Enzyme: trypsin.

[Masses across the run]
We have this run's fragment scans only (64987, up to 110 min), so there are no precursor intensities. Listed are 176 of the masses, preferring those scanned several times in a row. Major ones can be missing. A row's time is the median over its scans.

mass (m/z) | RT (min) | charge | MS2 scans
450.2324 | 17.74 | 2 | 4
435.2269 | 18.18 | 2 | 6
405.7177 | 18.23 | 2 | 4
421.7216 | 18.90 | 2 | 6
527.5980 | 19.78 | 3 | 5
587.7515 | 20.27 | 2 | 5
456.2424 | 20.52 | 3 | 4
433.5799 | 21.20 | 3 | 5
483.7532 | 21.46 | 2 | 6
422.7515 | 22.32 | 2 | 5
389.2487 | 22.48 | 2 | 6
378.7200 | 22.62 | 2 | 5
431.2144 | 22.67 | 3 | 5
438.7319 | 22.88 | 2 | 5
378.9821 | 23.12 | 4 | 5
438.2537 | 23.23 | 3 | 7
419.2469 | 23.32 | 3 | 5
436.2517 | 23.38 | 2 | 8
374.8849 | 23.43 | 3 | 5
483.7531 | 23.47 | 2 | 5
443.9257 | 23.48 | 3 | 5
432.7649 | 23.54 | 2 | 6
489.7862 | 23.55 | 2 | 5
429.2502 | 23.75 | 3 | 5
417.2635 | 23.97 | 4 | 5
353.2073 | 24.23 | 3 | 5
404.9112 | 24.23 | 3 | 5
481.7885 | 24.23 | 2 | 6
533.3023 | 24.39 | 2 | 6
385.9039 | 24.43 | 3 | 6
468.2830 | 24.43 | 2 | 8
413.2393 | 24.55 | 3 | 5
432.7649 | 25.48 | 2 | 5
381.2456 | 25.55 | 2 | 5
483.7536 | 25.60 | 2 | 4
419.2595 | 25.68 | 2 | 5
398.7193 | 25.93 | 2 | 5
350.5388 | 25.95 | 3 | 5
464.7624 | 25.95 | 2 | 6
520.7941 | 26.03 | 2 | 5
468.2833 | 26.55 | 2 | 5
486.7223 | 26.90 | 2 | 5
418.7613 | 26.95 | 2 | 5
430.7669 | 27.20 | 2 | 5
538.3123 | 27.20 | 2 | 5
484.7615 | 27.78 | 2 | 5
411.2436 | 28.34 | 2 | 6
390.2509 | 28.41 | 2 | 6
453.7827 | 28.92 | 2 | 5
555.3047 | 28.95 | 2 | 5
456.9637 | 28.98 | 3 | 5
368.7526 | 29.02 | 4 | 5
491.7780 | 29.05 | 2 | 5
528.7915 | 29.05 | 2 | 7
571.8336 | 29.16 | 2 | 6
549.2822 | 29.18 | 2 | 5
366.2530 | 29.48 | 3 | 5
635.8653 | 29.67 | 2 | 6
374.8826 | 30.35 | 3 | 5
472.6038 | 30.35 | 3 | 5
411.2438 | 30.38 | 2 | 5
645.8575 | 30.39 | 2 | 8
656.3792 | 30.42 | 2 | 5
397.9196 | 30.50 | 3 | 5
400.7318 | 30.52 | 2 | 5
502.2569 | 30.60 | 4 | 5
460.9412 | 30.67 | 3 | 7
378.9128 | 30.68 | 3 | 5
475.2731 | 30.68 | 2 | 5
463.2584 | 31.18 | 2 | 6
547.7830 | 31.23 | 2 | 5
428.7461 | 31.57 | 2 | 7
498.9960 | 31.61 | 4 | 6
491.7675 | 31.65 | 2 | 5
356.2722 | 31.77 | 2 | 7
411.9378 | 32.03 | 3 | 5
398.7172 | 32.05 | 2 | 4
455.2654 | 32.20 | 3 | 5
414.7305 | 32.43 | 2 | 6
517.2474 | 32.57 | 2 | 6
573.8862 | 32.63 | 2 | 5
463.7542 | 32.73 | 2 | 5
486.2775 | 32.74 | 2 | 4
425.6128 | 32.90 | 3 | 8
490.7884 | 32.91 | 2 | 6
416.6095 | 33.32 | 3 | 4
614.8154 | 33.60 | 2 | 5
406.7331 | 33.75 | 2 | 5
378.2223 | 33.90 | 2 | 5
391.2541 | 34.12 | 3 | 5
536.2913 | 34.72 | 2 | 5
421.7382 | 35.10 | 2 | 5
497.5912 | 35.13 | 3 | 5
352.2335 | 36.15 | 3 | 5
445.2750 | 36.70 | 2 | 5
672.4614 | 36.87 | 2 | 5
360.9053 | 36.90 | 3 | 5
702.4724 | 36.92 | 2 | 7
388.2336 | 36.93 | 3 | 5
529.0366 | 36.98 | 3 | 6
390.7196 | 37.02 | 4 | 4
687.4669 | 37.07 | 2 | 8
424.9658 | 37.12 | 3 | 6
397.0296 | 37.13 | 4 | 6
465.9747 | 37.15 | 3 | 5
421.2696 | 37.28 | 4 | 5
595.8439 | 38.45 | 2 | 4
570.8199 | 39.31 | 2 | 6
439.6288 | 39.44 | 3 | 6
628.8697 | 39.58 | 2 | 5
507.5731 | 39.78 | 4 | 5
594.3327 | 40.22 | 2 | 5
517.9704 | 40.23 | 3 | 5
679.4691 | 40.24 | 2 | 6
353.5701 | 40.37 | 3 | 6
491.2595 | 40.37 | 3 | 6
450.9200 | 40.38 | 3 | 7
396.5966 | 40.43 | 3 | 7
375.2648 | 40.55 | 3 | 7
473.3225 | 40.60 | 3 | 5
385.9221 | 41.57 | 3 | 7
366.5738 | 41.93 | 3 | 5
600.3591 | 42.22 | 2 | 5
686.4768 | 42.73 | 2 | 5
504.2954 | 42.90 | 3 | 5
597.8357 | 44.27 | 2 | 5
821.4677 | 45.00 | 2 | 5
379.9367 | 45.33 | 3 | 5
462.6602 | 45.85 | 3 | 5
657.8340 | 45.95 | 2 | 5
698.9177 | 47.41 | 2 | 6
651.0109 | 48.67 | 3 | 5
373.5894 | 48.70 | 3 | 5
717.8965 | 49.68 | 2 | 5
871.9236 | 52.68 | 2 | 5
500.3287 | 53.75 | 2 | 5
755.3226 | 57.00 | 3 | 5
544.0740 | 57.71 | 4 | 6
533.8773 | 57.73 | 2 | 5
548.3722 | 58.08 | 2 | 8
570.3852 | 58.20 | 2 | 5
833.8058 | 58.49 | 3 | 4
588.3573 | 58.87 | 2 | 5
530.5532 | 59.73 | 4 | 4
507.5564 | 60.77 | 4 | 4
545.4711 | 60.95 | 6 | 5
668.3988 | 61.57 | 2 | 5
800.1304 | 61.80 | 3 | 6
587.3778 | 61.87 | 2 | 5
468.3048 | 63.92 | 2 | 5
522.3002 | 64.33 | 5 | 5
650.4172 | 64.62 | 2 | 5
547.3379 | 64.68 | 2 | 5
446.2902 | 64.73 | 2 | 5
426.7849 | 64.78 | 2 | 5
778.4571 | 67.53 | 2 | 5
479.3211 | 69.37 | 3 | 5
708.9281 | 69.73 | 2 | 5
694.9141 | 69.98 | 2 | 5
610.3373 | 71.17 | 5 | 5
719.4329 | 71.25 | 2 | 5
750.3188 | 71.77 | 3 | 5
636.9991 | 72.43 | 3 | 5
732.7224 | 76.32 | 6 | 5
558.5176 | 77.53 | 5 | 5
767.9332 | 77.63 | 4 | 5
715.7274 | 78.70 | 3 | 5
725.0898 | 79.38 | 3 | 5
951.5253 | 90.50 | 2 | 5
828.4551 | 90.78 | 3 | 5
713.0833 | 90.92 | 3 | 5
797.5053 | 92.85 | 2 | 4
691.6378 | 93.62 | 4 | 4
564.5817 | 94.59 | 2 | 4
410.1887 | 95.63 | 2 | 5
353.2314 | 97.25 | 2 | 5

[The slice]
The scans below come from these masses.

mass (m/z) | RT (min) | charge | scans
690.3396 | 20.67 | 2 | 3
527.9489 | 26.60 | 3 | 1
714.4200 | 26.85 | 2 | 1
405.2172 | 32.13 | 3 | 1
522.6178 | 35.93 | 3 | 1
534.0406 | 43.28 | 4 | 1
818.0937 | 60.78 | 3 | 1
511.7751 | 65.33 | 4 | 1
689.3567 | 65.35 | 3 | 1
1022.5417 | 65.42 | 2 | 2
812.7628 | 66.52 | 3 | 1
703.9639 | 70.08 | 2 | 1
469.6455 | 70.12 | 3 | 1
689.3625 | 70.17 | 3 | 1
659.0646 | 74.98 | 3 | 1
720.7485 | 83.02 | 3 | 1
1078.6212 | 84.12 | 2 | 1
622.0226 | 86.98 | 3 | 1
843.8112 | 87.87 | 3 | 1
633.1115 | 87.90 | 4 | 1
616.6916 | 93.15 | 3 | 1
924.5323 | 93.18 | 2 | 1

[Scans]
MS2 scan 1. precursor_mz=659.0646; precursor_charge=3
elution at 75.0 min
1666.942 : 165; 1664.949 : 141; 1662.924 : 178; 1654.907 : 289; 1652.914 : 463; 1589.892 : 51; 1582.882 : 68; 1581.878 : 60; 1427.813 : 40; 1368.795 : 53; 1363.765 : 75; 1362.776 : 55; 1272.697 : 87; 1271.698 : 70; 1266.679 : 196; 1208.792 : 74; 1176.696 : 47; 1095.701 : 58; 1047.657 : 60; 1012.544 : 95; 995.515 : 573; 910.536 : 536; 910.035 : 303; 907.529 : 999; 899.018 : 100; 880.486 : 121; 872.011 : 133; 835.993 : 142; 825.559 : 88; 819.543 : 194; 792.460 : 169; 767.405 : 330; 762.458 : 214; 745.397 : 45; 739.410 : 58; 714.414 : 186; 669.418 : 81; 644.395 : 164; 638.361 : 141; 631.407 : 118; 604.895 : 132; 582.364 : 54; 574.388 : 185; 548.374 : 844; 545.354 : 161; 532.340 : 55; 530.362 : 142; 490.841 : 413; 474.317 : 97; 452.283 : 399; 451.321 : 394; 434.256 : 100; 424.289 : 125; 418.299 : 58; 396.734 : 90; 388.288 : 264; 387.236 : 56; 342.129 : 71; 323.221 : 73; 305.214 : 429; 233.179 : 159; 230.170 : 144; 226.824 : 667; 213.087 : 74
Ion assignments: 305.214 -> whole tag | 424.289 -> a1 | 451.321 -> y1 | 452.283 -> b1 | 490.841 -> y3(2+) | 530.362 -> y2-H2O | 548.374 -> y2 | 604.895 -> y5(2+) | 638.361 -> b2 | 669.418 -> y6(2+) | 714.414 -> b6(2+) | 739.410 -> a3 | 762.458 -> y7(2+) | 767.405 -> b3 | 880.486 -> b4 | 995.515 -> b5 | 1095.701 -> y4 | 1208.792 -> y5 | 1427.813 -> b6
Interpretation: [TMTpro]-FWELDK[TMTpro]PK[TMTpro]
Match confidence: 99%

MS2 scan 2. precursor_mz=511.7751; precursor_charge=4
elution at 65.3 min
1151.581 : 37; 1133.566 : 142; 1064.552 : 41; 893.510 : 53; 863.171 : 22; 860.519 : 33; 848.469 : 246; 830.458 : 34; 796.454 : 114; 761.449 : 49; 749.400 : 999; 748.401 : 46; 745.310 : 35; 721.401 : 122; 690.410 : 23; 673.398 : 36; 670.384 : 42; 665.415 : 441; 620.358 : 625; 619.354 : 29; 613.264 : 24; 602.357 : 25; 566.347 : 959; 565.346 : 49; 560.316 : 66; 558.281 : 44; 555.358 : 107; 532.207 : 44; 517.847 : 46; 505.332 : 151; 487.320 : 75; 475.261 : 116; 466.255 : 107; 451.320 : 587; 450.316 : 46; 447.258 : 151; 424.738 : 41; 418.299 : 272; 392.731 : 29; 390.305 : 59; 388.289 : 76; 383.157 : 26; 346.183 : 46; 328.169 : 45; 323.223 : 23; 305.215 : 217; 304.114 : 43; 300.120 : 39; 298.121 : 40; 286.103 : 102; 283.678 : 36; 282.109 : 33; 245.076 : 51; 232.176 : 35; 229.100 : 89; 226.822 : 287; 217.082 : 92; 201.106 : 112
Ion assignments: 201.106 -> int PM-CO | 217.082 -> int TD | 229.100 -> int PM | 245.076 -> int DE | 282.109 -> int DSP-H2O | 283.678 -> y2(2+) | 286.103 -> int TDS-H2O | 300.120 -> int DSP | 304.114 -> int TDS | 305.215 -> whole tag | 328.169 -> int PMV | 390.305 -> a1 | 418.299 -> b1 | 447.258 -> y5(2+) | 451.320 -> y1 | 487.320 -> b2-H2O | 505.332 -> b2 | 566.347 -> y2 | 620.358 -> b3 | 665.415 -> y3 | 721.401 -> a4 | 749.400 -> b4 | 796.454 -> y4 | 830.458 -> b5-H2O | 848.469 -> b5 | 893.510 -> y5 | 1064.552 -> b7 | 1133.566 -> b8-H2O | 1151.581 -> b8
Interpretation: [TMTpro]-LSDEVTDSPMVDK[TMTpro]
Match confidence: 99%

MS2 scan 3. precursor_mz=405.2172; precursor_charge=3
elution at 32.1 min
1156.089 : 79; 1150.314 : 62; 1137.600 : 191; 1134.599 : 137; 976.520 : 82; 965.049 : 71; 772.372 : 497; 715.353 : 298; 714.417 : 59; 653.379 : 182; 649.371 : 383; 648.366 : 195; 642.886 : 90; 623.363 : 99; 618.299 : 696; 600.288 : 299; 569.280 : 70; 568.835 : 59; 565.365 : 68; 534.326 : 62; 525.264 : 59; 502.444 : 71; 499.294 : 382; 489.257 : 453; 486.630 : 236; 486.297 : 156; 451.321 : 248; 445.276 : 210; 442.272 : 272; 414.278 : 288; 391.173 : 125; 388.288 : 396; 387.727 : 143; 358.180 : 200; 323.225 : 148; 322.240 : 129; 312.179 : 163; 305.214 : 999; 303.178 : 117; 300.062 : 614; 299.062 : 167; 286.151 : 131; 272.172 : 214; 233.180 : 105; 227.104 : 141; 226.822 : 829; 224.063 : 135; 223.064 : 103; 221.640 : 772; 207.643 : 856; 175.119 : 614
Ion assignments: 175.119 -> y1 | 221.640 -> b1(2+) | 286.151 -> y2-NH3 | 303.178 -> y2 | 305.214 -> whole tag | 358.180 -> y5(2+) | 414.278 -> a1 | 442.272 -> b1 | 489.257 -> y3 | 499.294 -> b2 | 600.288 -> y4-H2O | 618.299 -> y4 | 715.353 -> y5 | 772.372 -> y6
Interpretation: [TMTpro]-HGPEWQR
Match confidence: 99%

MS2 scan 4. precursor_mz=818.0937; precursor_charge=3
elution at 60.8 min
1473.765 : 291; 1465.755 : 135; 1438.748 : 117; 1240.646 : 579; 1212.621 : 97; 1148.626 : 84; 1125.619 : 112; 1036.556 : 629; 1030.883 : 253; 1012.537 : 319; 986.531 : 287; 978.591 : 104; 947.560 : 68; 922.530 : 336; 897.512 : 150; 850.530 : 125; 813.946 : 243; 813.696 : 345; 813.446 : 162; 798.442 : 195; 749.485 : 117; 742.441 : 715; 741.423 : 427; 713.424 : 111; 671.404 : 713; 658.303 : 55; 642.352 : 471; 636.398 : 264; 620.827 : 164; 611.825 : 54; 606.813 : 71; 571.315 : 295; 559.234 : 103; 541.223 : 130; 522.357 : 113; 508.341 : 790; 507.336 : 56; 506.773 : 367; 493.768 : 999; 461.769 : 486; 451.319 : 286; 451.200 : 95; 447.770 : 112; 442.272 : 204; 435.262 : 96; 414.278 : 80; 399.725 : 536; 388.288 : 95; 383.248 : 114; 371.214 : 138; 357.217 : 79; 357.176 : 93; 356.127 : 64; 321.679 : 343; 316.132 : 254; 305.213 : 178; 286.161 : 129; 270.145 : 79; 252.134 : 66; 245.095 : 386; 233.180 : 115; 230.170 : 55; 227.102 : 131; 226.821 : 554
Ion assignments: 227.102 -> int PE | 245.095 -> int PM[Oxidation] | 286.161 -> b2(2+) | 305.213 -> whole tag | 316.132 -> int PM[Oxidation]A | 321.679 -> b3(2+) | 357.176 -> int EAVG | 371.214 -> b4(2+) | 399.725 -> b5(2+) | 414.278 -> a1 | 442.272 -> b1 | 451.319 -> y1 | 461.769 -> y6-CH4SO(2+) | 493.768 -> y6(2+) | 506.773 -> b7(2+) | 508.341 -> y2 | 571.315 -> b2 | 606.813 -> y8(2+) | 611.825 -> b9-H2O(2+) | 620.827 -> b9(2+) | 642.352 -> b3 | 671.404 -> y3 | 713.424 -> a4 | 741.423 -> b4 | 742.441 -> y4 | 798.442 -> b5 | 897.512 -> b6 | 922.530 -> y6-CH4SO | 986.531 -> y6 | 1012.537 -> b7 | 1125.619 -> b8 | 1148.626 -> y8-CH4SO | 1212.621 -> y8 | 1240.646 -> b9
Interpretation: [TMTpro]-HEAVGVDLDPEPM[Oxidation]AYGK[TMTpro]
Match confidence: 99%

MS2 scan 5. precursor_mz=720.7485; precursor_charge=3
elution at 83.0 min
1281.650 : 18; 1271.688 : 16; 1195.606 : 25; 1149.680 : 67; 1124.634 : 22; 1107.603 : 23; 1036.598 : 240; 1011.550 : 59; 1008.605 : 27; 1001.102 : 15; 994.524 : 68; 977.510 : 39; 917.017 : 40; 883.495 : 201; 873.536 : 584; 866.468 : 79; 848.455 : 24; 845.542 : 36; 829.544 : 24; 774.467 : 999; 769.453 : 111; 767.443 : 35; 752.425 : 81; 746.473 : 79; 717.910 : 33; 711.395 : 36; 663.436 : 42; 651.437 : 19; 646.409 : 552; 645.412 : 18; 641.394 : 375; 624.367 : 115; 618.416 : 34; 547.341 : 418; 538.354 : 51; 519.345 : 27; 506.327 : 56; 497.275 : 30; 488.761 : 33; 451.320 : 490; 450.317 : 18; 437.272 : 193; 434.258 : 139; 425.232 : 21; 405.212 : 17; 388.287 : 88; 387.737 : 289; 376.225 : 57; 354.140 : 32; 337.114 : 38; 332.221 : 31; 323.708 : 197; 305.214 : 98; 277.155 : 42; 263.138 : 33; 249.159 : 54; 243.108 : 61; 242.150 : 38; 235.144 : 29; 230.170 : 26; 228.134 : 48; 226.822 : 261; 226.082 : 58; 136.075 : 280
Ion assignments: 136.075 -> immonium Y | 228.134 -> int VQ | 235.144 -> int VY-CO | 242.150 -> int LQ | 243.108 -> int QN | 249.159 -> int YL-CO | 263.138 -> int VY | 277.155 -> int YL | 305.214 -> whole tag | 376.225 -> int VYL | 405.212 -> int YLQ | 434.258 -> b1 | 451.320 -> y1 | 519.345 -> a2 | 547.341 -> b2 | 618.416 -> a3 | 624.367 -> y2-NH3 | 641.394 -> y2 | 646.409 -> b3 | 746.473 -> a4 | 752.425 -> y3-NH3 | 769.453 -> y3 | 774.467 -> b4 | 845.542 -> a5 | 866.468 -> y4-NH3 | 873.536 -> b5 | 883.495 -> y4 | 994.524 -> y5-NH3 | 1008.605 -> a6 | 1011.550 -> y5 | 1036.598 -> b6 | 1107.603 -> y6-NH3 | 1124.634 -> y6 | 1149.680 -> b7
Interpretation: [TMTpro]-ELVQVYLQNQW[Trp->Kynurenin]K[TMTpro]
Match confidence: 90%

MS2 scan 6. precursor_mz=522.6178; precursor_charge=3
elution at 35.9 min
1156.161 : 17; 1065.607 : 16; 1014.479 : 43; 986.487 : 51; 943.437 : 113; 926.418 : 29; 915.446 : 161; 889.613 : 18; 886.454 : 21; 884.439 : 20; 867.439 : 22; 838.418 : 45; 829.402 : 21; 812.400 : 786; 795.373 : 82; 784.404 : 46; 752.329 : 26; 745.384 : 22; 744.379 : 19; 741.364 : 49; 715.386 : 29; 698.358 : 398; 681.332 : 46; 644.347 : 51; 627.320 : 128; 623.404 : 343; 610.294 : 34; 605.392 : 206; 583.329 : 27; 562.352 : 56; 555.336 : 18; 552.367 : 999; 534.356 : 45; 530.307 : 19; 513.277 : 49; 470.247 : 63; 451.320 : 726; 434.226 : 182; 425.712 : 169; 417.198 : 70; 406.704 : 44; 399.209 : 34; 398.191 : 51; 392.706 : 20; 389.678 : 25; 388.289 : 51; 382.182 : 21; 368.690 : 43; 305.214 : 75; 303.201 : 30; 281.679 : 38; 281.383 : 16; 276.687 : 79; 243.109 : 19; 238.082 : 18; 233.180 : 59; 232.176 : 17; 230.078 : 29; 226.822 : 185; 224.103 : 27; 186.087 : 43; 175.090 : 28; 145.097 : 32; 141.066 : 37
Ion assignments: 186.087 -> b2 | 230.078 -> int DN | 243.109 -> int NQ | 276.687 -> y2(2+) | 303.201 -> y3-H2O(2+) | 305.214 -> whole tag | 398.191 -> b7-NH3(2+) | 399.209 -> int NQR | 406.704 -> b7(2+) | 451.320 -> y1 | 470.247 -> b4 | 513.277 -> int QRLD | 534.356 -> y2-H2O | 552.367 -> y2 | 555.336 -> a5 | 583.329 -> b5 | 605.392 -> y3-H2O | 623.404 -> y3 | 681.332 -> b6-NH3 | 698.358 -> b6 | 784.404 -> a7 | 795.373 -> b7-NH3 | 812.400 -> b7 | 915.446 -> a8 | 926.418 -> b8-NH3 | 943.437 -> b8 | 986.487 -> a9 | 1014.479 -> b9
Interpretation: ANQRLDNMATK[TMTpro]
Match confidence: 99%

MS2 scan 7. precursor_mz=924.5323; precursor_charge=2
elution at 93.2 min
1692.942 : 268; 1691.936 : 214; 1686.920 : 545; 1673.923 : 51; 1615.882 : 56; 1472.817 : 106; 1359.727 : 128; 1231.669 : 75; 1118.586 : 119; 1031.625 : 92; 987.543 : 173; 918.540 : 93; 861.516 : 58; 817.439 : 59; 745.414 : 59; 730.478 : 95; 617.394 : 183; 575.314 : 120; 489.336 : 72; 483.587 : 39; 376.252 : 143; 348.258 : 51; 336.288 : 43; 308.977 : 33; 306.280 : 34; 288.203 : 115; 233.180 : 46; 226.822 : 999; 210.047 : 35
Ion assignments: 288.203 -> y2 | 348.258 -> a1 | 376.252 -> b1 | 489.336 -> b2 | 575.314 -> y5 | 617.394 -> b3 | 730.478 -> b4 | 817.439 -> y7 | 861.516 -> b5 | 918.540 -> b6 | 987.543 -> y9 | 1031.625 -> b7 | 1118.586 -> y10 | 1231.669 -> y11 | 1359.727 -> y12 | 1472.817 -> y13
Interpretation: [TMTpro]-ALQLMGILESAELR
Match confidence: 99%

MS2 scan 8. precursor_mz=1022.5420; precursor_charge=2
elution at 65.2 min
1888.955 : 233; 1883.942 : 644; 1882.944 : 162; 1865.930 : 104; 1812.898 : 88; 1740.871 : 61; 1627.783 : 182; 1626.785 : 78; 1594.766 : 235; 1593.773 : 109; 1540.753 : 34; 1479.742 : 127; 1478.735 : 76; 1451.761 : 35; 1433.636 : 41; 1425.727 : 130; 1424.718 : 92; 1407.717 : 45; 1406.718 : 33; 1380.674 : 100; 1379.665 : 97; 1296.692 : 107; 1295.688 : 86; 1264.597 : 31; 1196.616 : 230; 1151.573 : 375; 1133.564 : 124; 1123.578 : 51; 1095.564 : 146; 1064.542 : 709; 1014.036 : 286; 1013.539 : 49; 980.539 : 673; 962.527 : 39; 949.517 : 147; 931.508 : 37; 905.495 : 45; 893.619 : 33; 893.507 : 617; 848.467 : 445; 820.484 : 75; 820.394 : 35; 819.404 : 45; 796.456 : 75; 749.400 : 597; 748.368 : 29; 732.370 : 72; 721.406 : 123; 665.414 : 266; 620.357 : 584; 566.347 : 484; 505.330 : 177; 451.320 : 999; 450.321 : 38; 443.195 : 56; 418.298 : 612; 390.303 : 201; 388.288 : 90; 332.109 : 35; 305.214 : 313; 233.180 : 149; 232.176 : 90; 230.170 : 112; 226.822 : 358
The same neutral mass as scan 2, at another charge and at about the same time. The peaks in common include that scan's b5, b7, b8, y1, y2, y3, y4 and y5.
Ion assignments: 305.214 -> whole tag | 332.109 -> int SDE | 390.303 -> a1 | 418.298 -> b1 | 443.195 -> int PMVD | 451.320 -> y1 | 505.330 -> b2 | 566.347 -> y2 | 620.357 -> b3 | 665.414 -> y3 | 721.406 -> a4 | 749.400 -> b4 | 796.456 -> y4 | 848.467 -> b5 | 893.507 -> y5 | 931.508 -> b6-H2O | 949.517 -> b6 | 962.527 -> y6-H2O | 980.539 -> y6 | 1013.539 -> parent-H2O(2+) | 1014.036 -> parent-NH3(2+) | 1064.542 -> b7 | 1095.564 -> y7 | 1123.578 -> a8 | 1133.564 -> b8-H2O | 1151.573 -> b8 | 1196.616 -> y8 | 1295.688 -> y9 | 1296.692 -> y9 13C | 1379.665 -> b10 | 1380.674 -> b10 13C | 1406.718 -> y10-H2O | 1407.717 -> y10-H2O 13C | 1424.718 -> y10 | 1425.727 -> y10 13C | 1478.735 -> b11 | 1479.742 -> b11 13C | 1593.773 -> b12 | 1626.785 -> y12
Interpretation: [TMTpro]-LSDEVTDSPMVDK[TMTpro]
Match confidence: 99%

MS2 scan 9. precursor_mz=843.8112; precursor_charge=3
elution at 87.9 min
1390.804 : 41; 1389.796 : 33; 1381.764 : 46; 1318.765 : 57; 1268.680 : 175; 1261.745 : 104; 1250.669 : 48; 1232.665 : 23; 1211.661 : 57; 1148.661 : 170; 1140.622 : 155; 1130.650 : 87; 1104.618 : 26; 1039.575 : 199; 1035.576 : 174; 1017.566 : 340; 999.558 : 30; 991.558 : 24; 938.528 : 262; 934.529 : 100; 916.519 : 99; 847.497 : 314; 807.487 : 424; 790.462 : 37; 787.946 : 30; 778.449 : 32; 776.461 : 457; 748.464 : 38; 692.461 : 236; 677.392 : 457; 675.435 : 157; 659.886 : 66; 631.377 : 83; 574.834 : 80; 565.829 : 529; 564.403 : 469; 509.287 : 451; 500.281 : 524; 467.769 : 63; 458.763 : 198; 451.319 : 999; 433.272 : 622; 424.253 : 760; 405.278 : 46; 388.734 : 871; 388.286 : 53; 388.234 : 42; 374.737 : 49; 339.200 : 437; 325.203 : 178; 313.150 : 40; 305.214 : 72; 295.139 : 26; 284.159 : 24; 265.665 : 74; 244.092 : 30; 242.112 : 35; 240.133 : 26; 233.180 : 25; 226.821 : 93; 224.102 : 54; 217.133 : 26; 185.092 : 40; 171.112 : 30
Ion assignments: 171.112 -> int VA | 244.092 -> int DQ | 305.214 -> whole tag | 405.278 -> a1 | 433.272 -> b1 | 451.319 -> y1 | 564.403 -> y2 | 675.435 -> y3-NH3 | 677.392 -> b3 | 692.461 -> y3 | 748.464 -> a4 | 776.461 -> b4 | 790.462 -> y4-NH3 | 807.487 -> y4 | 847.497 -> b5 | 916.519 -> b6-H2O | 934.529 -> b6 | 938.528 -> y5 | 1017.566 -> b7-H2O | 1035.576 -> b7 | 1039.575 -> y6 | 1130.650 -> b8-H2O | 1140.622 -> y7 | 1148.661 -> b8 | 1211.661 -> y8 | 1250.669 -> y9-H2O | 1261.745 -> b9 | 1268.680 -> y9 | 1318.765 -> b10 | 1381.764 -> y10 | 1389.796 -> b11 | 1390.804 -> b11 13C
Interpretation: [TMTpro]-QPFVASTLLGATTMDQLK[TMTpro]
Match confidence: 99%

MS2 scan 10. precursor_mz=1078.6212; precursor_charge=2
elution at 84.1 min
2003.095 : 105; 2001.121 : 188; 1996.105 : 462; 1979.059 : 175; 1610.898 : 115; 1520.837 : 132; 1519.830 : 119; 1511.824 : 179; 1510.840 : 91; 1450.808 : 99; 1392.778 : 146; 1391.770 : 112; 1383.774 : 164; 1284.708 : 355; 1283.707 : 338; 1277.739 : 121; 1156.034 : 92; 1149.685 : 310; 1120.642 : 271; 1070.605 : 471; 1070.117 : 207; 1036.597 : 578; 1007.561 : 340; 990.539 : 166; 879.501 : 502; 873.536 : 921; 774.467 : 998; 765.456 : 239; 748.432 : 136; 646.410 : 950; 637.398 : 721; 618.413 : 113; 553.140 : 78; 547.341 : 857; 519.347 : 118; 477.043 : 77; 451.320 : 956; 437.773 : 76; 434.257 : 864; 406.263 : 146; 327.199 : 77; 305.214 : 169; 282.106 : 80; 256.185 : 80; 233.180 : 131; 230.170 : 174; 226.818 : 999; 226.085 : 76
Relative to scan 5, this peptide measures about 4.00 Da lighter. Recurring here: that scan's b1, b2, b3, b4, b5, b6, b7 and y1. Moved by the same mass: scan 5's y2 to 637.398, y3 to 765.456, y4 to 879.501, y5 to 1007.561, y6 to 1120.642.
Ion assignments: 305.214 -> whole tag | 406.263 -> a1 | 434.257 -> b1 | 451.320 -> y1 | 519.347 -> a2 | 547.341 -> b2 | 618.413 -> a3 | 637.398 -> y2 | 646.410 -> b3 | 748.432 -> y3-NH3 | 765.456 -> y3 | 774.467 -> b4 | 873.536 -> b5 | 879.501 -> y4 | 990.539 -> y5-NH3 | 1007.561 -> y5 | 1036.597 -> b6 | 1070.117 -> parent-NH3(2+) | 1120.642 -> y6 | 1149.685 -> b7 | 1277.739 -> b8 | 1283.707 -> y7 | 1284.708 -> y7 13C | 1391.770 -> b9 | 1392.778 -> b9 13C | 1510.840 -> y9 | 1519.830 -> b10 | 1520.837 -> b10 13C
Interpretation: [TMTpro]-ELVQVYLQNQWK[TMTpro]
Match confidence: 99%

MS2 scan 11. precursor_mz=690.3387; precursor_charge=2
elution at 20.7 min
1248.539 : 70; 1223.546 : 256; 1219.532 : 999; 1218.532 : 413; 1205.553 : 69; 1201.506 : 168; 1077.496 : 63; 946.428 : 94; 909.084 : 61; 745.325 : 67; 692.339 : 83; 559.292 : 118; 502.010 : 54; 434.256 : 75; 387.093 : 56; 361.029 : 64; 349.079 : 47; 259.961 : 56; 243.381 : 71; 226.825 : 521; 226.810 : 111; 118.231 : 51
Ion assignments: 434.256 -> b1 | 559.292 -> y4 | 692.339 -> b3 | 1077.496 -> b6 | 1205.553 -> b7
Interpretation: [TMTpro]-EEEEQQQR
Match confidence: 90%

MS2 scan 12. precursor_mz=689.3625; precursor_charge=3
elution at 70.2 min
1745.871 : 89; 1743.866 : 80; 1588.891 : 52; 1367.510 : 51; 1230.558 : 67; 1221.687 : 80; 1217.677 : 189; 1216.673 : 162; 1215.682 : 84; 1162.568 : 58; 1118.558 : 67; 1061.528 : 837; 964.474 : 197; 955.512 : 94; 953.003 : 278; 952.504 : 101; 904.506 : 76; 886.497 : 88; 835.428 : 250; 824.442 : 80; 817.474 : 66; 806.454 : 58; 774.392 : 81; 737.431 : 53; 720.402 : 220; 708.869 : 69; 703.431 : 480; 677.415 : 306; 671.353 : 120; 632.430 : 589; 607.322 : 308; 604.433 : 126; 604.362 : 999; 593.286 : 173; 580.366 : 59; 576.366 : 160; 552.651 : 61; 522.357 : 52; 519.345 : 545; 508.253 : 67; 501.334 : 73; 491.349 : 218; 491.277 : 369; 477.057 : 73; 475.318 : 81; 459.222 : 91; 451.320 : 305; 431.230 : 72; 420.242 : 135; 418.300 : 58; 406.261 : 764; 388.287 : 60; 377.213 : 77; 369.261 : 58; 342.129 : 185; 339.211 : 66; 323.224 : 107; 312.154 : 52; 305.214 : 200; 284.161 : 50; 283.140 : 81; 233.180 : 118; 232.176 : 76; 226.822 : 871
Ion assignments: 305.214 -> whole tag | 342.129 -> int PED | 377.213 -> y3 | 420.242 -> b1 | 459.222 -> int DIVM | 491.277 -> b2 | 508.253 -> y4 | 576.366 -> a3 | 604.362 -> b3 | 607.322 -> y5 | 703.431 -> b4 | 720.402 -> y6 | 817.474 -> b5 | 835.428 -> y7 | 886.497 -> b6-H2O | 904.506 -> b6 | 964.474 -> y8 | 1061.528 -> y9 | 1162.568 -> y10
Interpretation: [TMTpro]-DAIVNSTPEDIVMTTR
Match confidence: 99%

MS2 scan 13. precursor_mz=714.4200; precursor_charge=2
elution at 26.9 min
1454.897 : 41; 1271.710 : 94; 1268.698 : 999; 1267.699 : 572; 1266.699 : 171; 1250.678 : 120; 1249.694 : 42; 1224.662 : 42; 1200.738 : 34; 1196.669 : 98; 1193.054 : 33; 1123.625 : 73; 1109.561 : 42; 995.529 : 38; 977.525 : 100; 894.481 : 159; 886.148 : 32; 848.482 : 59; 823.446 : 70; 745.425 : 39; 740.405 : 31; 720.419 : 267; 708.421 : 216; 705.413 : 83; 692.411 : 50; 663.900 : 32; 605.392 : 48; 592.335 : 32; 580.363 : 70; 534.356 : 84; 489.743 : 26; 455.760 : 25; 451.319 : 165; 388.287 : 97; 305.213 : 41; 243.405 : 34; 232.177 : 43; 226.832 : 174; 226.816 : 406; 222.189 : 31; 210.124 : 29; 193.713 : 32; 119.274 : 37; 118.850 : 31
Ion assignments: 305.213 -> whole tag | 451.319 -> y1 | 534.356 -> b2 | 580.363 -> y2 | 605.392 -> b3 | 663.900 -> y6(2+) | 705.413 -> parent-H2O(2+) | 708.421 -> y3 | 720.419 -> b4 | 823.446 -> y4 | 848.482 -> b5 | 894.481 -> y5 | 977.525 -> b6
Interpretation: TK[TMTpro]ADQEK[TMTpro]
Match confidence: 99%

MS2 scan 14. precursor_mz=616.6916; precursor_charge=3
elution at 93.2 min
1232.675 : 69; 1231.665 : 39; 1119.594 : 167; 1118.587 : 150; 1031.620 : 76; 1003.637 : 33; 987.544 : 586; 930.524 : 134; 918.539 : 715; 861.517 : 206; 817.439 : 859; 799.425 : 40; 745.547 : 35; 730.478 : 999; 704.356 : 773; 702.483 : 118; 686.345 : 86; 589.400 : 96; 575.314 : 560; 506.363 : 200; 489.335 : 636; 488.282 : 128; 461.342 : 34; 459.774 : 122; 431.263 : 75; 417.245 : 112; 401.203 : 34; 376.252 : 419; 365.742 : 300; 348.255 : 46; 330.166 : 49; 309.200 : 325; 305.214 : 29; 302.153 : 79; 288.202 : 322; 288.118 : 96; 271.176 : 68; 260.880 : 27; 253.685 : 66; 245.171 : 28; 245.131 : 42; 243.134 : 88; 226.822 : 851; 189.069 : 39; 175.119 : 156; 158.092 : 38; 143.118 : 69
The same neutral mass as scan 7, at another charge and at about the same time. The peaks in common include scan 7's b6, b7, y2, y5, y7, y9, y10 and y11.
Ion assignments: 158.092 -> y1-NH3 | 175.119 -> y1 | 189.069 -> int MG | 243.134 -> int LE | 245.131 -> int LM | 271.176 -> y2-NH3 | 288.118 -> int ESA | 288.202 -> y2 | 302.153 -> int LMG | 305.214 -> whole tag | 330.166 -> int LES | 348.255 -> a1 | 376.252 -> b1 | 401.203 -> int LESA | 417.245 -> y3 | 461.342 -> a2 | 488.282 -> y4 | 489.335 -> b2 | 575.314 -> y5 | 589.400 -> a3 | 686.345 -> y6-H2O | 702.483 -> a4 | 704.356 -> y6 | 730.478 -> b4 | 799.425 -> y7-H2O | 817.439 -> y7 | 861.517 -> b5 | 918.539 -> b6 | 930.524 -> y8 | 987.544 -> y9 | 1031.620 -> b7 | 1118.587 -> y10 | 1119.594 -> y10 13C | 1231.665 -> y11
Interpretation: [TMTpro]-ALQLMGILESAELR
Match confidence: 99%

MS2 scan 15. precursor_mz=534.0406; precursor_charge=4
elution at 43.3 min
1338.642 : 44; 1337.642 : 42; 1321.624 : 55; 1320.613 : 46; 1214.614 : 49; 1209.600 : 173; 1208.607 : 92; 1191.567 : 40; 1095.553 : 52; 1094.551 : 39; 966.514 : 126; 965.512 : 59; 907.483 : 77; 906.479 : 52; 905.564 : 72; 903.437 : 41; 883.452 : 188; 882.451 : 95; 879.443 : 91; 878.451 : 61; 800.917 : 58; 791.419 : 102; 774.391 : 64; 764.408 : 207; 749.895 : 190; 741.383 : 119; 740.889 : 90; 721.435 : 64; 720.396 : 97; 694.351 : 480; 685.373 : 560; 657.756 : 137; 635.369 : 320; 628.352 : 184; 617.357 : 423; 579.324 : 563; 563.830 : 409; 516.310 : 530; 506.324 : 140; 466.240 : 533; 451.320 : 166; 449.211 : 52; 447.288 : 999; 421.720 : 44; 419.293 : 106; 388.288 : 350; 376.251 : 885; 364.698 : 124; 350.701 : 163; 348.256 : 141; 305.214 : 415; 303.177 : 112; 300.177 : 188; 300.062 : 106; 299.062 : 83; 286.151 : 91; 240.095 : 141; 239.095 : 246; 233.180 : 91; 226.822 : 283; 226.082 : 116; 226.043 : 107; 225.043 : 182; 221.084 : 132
Ion assignments: 286.151 -> y2-NH3 | 303.177 -> y2 | 305.214 -> whole tag | 348.256 -> a1 | 376.251 -> b1 | 419.293 -> a2 | 447.288 -> b2 | 449.211 -> y3-NH3 | 466.240 -> y3 | 506.324 -> a3 | 516.310 -> b3-H2O | 563.830 -> y6(2+) | 579.324 -> y4 | 617.357 -> b4-H2O | 628.352 -> y7(2+) | 635.369 -> b4 | 685.373 -> y8(2+) | 694.351 -> y5 | 720.396 -> b8(2+) | 740.889 -> y9-H2O(2+) | 741.383 -> y9-NH3(2+) | 749.895 -> y9(2+) | 764.408 -> b5 | 791.419 -> y10-H2O(2+) | 878.451 -> b6 | 907.483 -> b11-NH3(2+)
Interpretation: [TMTpro]-AASTENEK[TMTpro]DLYQR
Match confidence: 99%

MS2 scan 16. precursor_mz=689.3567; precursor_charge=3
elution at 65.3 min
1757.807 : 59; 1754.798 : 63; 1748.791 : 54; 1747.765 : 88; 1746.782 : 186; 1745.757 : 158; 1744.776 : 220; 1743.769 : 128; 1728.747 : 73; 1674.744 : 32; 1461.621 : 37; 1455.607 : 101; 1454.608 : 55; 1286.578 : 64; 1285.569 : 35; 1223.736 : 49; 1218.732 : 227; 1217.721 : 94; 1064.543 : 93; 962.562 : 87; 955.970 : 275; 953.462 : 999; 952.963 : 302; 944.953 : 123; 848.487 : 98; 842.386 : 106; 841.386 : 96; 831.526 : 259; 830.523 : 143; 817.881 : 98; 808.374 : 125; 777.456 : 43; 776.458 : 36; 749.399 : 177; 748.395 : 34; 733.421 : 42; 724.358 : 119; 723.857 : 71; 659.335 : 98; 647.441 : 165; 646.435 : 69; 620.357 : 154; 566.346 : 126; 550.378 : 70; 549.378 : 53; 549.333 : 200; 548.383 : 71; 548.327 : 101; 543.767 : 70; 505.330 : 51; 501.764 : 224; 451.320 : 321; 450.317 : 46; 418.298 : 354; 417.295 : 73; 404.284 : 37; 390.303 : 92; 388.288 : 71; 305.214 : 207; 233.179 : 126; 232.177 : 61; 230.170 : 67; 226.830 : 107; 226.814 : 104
Against scan 2, this peptide measures about 21.98 Da heavier. Recurring here: scan 2's b1, b2, b3, b4, b7 and y1.
Ion assignments: 305.214 -> whole tag | 390.303 -> a1 | 418.298 -> b1 | 451.320 -> y1 | 501.764 -> y6(2+) | 505.330 -> b2 | 620.357 -> b3 | 659.335 -> y9(2+) | 723.857 -> y10(2+) | 724.358 -> y10(2+) 13C | 749.399 -> b4 | 1064.543 -> b7
Interpretation: [TMTpro]-LSDEVTDSPMVDK[TMTpro], carrying a sodium ion in place of a proton (+21.982 Da) at an undetermined site
Match confidence: 90%

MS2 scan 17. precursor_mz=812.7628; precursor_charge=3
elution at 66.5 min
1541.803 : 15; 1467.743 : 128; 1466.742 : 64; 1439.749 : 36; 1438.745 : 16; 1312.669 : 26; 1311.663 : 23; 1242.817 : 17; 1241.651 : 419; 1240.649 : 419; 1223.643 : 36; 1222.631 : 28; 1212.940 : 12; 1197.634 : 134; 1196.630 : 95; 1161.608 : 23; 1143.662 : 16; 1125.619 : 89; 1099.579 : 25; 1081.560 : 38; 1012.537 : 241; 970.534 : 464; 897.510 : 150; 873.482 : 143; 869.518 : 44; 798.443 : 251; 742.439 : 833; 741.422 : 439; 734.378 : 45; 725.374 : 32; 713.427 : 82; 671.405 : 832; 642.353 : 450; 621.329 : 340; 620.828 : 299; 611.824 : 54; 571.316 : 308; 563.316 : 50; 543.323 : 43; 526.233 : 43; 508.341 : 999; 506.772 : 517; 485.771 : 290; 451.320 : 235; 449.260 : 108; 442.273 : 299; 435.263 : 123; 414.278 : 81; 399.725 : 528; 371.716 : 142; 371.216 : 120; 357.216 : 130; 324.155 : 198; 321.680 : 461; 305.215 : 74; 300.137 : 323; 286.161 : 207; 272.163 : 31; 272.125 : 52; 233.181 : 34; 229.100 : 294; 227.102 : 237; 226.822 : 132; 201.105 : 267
Relative to scan 4, the neutral mass is about 15.99 Da lighter. Recurring here: scan 4's b7(2+), b8, b9, b9(2+), y1, y2, y3 and y4. Moved by the same mass, divided by the ion's charge: that scan's y6 to 970.534, y6(2+) to 485.771, y8 to 1196.630.
Ion assignments: 201.105 -> int PM-CO | 227.102 -> int PE | 229.100 -> int PM | 272.125 -> int GVD | 286.161 -> b2(2+) | 300.137 -> int PMA | 305.215 -> whole tag | 321.680 -> b3(2+) | 324.155 -> int PEP | 371.216 -> b4(2+) | 399.725 -> b5(2+) | 414.278 -> a1 | 442.273 -> b1 | 449.260 -> b6(2+) | 451.320 -> y1 | 485.771 -> y6(2+) | 506.772 -> b7(2+) | 508.341 -> y2 | 526.233 -> int PEPMA | 543.323 -> a2 | 563.316 -> b8(2+) | 571.316 -> b2 | 611.824 -> b9-H2O(2+) | 620.828 -> b9(2+) | 621.329 -> b9(2+) 13C | 642.353 -> b3 | 671.405 -> y3 | 713.427 -> a4 | 741.422 -> b4 | 742.439 -> y4 | 798.443 -> b5 | 869.518 -> a6 | 873.482 -> y5 | 897.510 -> b6 | 970.534 -> y6 | 1012.537 -> b7 | 1081.560 -> y7-H2O | 1099.579 -> y7 | 1125.619 -> b8 | 1196.630 -> y8 | 1197.634 -> y8 13C | 1222.631 -> b9-H2O | 1223.643 -> b9-H2O 13C | 1240.649 -> b9 | 1241.651 -> b9 13C | 1311.663 -> y9 | 1312.669 -> y9 13C | 1438.745 -> a11 | 1466.742 -> b11
Interpretation: [TMTpro]-HEAVGVDLDPEPMAYGK[TMTpro]
Match confidence: 99%

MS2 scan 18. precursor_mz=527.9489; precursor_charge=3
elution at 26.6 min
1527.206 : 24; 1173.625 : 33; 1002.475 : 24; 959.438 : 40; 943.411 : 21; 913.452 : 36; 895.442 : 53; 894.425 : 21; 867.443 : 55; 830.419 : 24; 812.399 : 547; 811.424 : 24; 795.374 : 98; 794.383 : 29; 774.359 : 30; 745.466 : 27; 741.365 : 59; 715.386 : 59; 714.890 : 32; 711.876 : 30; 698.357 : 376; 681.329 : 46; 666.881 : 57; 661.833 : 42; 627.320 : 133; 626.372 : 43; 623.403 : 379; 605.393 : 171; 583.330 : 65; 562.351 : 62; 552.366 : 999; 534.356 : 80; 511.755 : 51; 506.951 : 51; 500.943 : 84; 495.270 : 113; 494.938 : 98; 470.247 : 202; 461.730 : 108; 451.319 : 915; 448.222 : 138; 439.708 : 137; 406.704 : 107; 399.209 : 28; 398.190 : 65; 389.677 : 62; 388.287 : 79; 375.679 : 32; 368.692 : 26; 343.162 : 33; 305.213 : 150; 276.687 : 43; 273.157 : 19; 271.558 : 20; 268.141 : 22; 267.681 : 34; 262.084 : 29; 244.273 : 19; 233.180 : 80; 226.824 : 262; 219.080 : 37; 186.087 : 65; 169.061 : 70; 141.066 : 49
Against scan 6, the neutral mass is about 15.99 Da heavier. Recurring here: scan 6's b5, b6, b7, b7(2+), y1, y2, y2(2+) and y3. Moved by the same mass: that scan's b8 to 959.438.
Ion assignments: 169.061 -> b2-NH3 | 186.087 -> b2 | 219.080 -> int M[Oxidation]A | 262.084 -> int NM[Oxidation] | 267.681 -> y2-H2O(2+) | 276.687 -> y2(2+) | 305.213 -> whole tag | 343.162 -> int LDN | 398.190 -> b7-NH3(2+) | 399.209 -> int NQR | 406.704 -> b7(2+) | 451.319 -> y1 | 470.247 -> b4 | 534.356 -> y2-H2O | 552.366 -> y2 | 583.330 -> b5 | 605.393 -> y3-H2O | 623.403 -> y3 | 681.329 -> b6-NH3 | 698.357 -> b6 | 794.383 -> b7-H2O | 795.374 -> b7-NH3 | 812.399 -> b7 | 959.438 -> b8
Interpretation: ANQRLDNM[Oxidation]ATK[TMTpro]
Match confidence: 99%

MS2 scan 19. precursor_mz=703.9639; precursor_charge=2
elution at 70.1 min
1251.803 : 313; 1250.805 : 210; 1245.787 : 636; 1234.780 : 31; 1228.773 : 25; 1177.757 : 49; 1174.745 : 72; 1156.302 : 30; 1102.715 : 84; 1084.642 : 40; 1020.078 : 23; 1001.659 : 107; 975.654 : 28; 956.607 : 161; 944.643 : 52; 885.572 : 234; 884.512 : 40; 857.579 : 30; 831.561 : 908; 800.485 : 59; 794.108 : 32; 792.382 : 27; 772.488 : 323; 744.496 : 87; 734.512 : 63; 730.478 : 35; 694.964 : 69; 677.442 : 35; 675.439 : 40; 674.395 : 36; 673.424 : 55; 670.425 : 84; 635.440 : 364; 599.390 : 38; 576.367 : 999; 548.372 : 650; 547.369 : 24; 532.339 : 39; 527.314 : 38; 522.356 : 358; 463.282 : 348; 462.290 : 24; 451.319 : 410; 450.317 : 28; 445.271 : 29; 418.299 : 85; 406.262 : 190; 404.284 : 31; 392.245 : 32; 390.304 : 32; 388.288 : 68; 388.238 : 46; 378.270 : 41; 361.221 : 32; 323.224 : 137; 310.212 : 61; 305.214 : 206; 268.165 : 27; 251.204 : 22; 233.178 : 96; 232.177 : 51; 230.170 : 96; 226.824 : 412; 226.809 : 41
Ion assignments: 268.165 -> int GLP | 305.214 -> whole tag | 310.212 -> int LPV | 378.270 -> a1 | 406.262 -> b1 | 445.271 -> b2-H2O | 451.319 -> y1 | 463.282 -> b2 | 522.356 -> y2 | 548.372 -> a3 | 576.367 -> b3 | 635.440 -> y3 | 673.424 -> b4 | 694.964 -> parent-H2O(2+) | 734.512 -> y4 | 744.496 -> a5 | 772.488 -> b5 | 831.561 -> y5 | 857.579 -> a6 | 885.572 -> b6 | 944.643 -> y6 | 956.607 -> b7 | 1001.659 -> y7
Interpretation: [TMTpro]-TGLPVLAK[TMTpro]
Match confidence: 99%

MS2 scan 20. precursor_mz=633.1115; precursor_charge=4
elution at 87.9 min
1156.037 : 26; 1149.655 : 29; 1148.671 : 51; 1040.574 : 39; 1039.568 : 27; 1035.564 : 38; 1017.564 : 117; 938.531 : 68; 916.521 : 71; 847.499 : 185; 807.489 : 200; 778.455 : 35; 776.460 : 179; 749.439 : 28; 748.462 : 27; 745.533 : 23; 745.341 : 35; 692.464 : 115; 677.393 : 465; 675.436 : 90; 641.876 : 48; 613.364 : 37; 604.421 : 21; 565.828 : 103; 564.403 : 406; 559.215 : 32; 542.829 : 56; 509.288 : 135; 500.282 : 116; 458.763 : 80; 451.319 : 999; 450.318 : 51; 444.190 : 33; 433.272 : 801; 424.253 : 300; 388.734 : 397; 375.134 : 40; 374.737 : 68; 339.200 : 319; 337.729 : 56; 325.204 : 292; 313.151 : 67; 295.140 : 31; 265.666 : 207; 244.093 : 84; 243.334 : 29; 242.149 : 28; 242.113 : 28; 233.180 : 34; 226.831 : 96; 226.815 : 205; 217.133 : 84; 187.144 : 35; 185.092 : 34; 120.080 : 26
The same neutral mass as scan 9, in a different charge state and at about the same time. The peaks in common include scan 9's b5, b8, y1, y2, y3, y4, y5 and y6.
Ion assignments: 120.080 -> immonium F | 242.149 -> int QL | 244.093 -> int DQ | 375.134 -> int MDQ | 433.272 -> b1 | 451.319 -> y1 | 564.403 -> y2 | 675.436 -> y3-NH3 | 677.393 -> b3 | 692.464 -> y3 | 748.462 -> a4 | 776.460 -> b4 | 807.489 -> y4 | 847.499 -> b5 | 916.521 -> b6-H2O | 938.531 -> y5 | 1017.564 -> b7-H2O | 1039.568 -> y6 | 1040.574 -> y17-NH3(2+) | 1148.671 -> b8
Interpretation: [TMTpro]-QPFVASTLLGATTMDQLK[TMTpro]
Match confidence: 99%

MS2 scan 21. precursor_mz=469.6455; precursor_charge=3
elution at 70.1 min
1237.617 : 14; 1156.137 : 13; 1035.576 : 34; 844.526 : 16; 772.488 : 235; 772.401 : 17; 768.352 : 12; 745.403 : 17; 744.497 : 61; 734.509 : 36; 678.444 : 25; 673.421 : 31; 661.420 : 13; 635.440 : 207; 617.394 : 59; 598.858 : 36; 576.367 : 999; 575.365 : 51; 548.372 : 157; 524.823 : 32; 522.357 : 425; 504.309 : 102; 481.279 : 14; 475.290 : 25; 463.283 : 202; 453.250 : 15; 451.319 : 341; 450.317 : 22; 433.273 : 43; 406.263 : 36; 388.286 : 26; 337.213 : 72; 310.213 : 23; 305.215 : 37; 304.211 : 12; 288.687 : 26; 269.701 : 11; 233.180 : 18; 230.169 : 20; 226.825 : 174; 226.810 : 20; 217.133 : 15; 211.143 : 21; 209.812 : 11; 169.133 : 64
Same neutral mass as scan 19, at another charge and at about the same time. The peaks in common include that scan's b2, b3, b4, b5, y1, y2, y3 and y4.
Ion assignments: 211.143 -> int LP | 305.215 -> whole tag | 310.213 -> int LPV | 406.263 -> b1 | 451.319 -> y1 | 463.283 -> b2 | 522.357 -> y2 | 548.372 -> a3 | 576.367 -> b3 | 635.440 -> y3 | 673.421 -> b4 | 734.509 -> y4 | 744.497 -> a5 | 772.488 -> b5
Interpretation: [TMTpro]-TGLPVLAK[TMTpro]
Match confidence: 99%

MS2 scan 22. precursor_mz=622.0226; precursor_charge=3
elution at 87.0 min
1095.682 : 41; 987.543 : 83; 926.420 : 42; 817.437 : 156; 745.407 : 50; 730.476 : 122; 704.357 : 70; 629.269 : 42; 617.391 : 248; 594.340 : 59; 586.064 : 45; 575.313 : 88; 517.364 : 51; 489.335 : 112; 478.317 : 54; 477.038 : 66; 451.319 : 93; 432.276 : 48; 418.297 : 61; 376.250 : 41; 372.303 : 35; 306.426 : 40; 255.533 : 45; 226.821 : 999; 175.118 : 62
Relative to scan 14, this peptide measures about 15.99 Da heavier. Recurring here: scan 14's b1, b2, b4, y1, y5, y6, y7 and y9.
Ion assignments: 175.118 -> y1 | 376.250 -> b1 | 489.335 -> b2 | 575.313 -> y5 | 617.391 -> b3 | 704.357 -> y6 | 730.476 -> b4 | 817.437 -> y7 | 987.543 -> y9
Interpretation: [TMTpro]-ALQLM[Oxidation]GILESAELR
Match confidence: 99%

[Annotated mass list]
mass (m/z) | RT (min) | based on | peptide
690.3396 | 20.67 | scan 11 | [TMTpro]-EEEEQQQR
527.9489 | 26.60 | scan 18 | ANQRLDNM[Oxidation]ATK[TMTpro]
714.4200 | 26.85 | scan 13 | TK[TMTpro]ADQEK[TMTpro]
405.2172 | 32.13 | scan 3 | [TMTpro]-HGPEWQR
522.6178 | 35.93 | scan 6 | ANQRLDNMATK[TMTpro]
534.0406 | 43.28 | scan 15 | [TMTpro]-AASTENEK[TMTpro]DLYQR
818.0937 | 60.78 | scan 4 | [TMTpro]-HEAVGVDLDPEPM[Oxidation]AYGK[TMTpro]
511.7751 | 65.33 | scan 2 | [TMTpro]-LSDEVTDSPMVDK[TMTpro]
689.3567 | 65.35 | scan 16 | [TMTpro]-LSDEVTDSPMVDK[TMTpro], carrying a sodium ion in place of a proton (+21.982 Da) at an undetermined site
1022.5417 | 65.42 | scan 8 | [TMTpro]-LSDEVTDSPMVDK[TMTpro]
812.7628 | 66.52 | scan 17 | [TMTpro]-HEAVGVDLDPEPMAYGK[TMTpro]
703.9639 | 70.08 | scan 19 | [TMTpro]-TGLPVLAK[TMTpro]
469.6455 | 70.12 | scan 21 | [TMTpro]-TGLPVLAK[TMTpro]
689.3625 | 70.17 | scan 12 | [TMTpro]-DAIVNSTPEDIVMTTR
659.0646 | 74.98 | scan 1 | [TMTpro]-FWELDK[TMTpro]PK[TMTpro]
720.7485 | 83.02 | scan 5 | [TMTpro]-ELVQVYLQNQW[Trp->Kynurenin]K[TMTpro]
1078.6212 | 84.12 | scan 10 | [TMTpro]-ELVQVYLQNQWK[TMTpro]
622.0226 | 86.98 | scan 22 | [TMTpro]-ALQLM[Oxidation]GILESAELR
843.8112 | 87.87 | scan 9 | [TMTpro]-QPFVASTLLGATTMDQLK[TMTpro]
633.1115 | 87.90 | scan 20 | [TMTpro]-QPFVASTLLGATTMDQLK[TMTpro]
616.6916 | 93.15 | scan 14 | [TMTpro]-ALQLMGILESAELR
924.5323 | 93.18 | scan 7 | [TMTpro]-ALQLMGILESAELR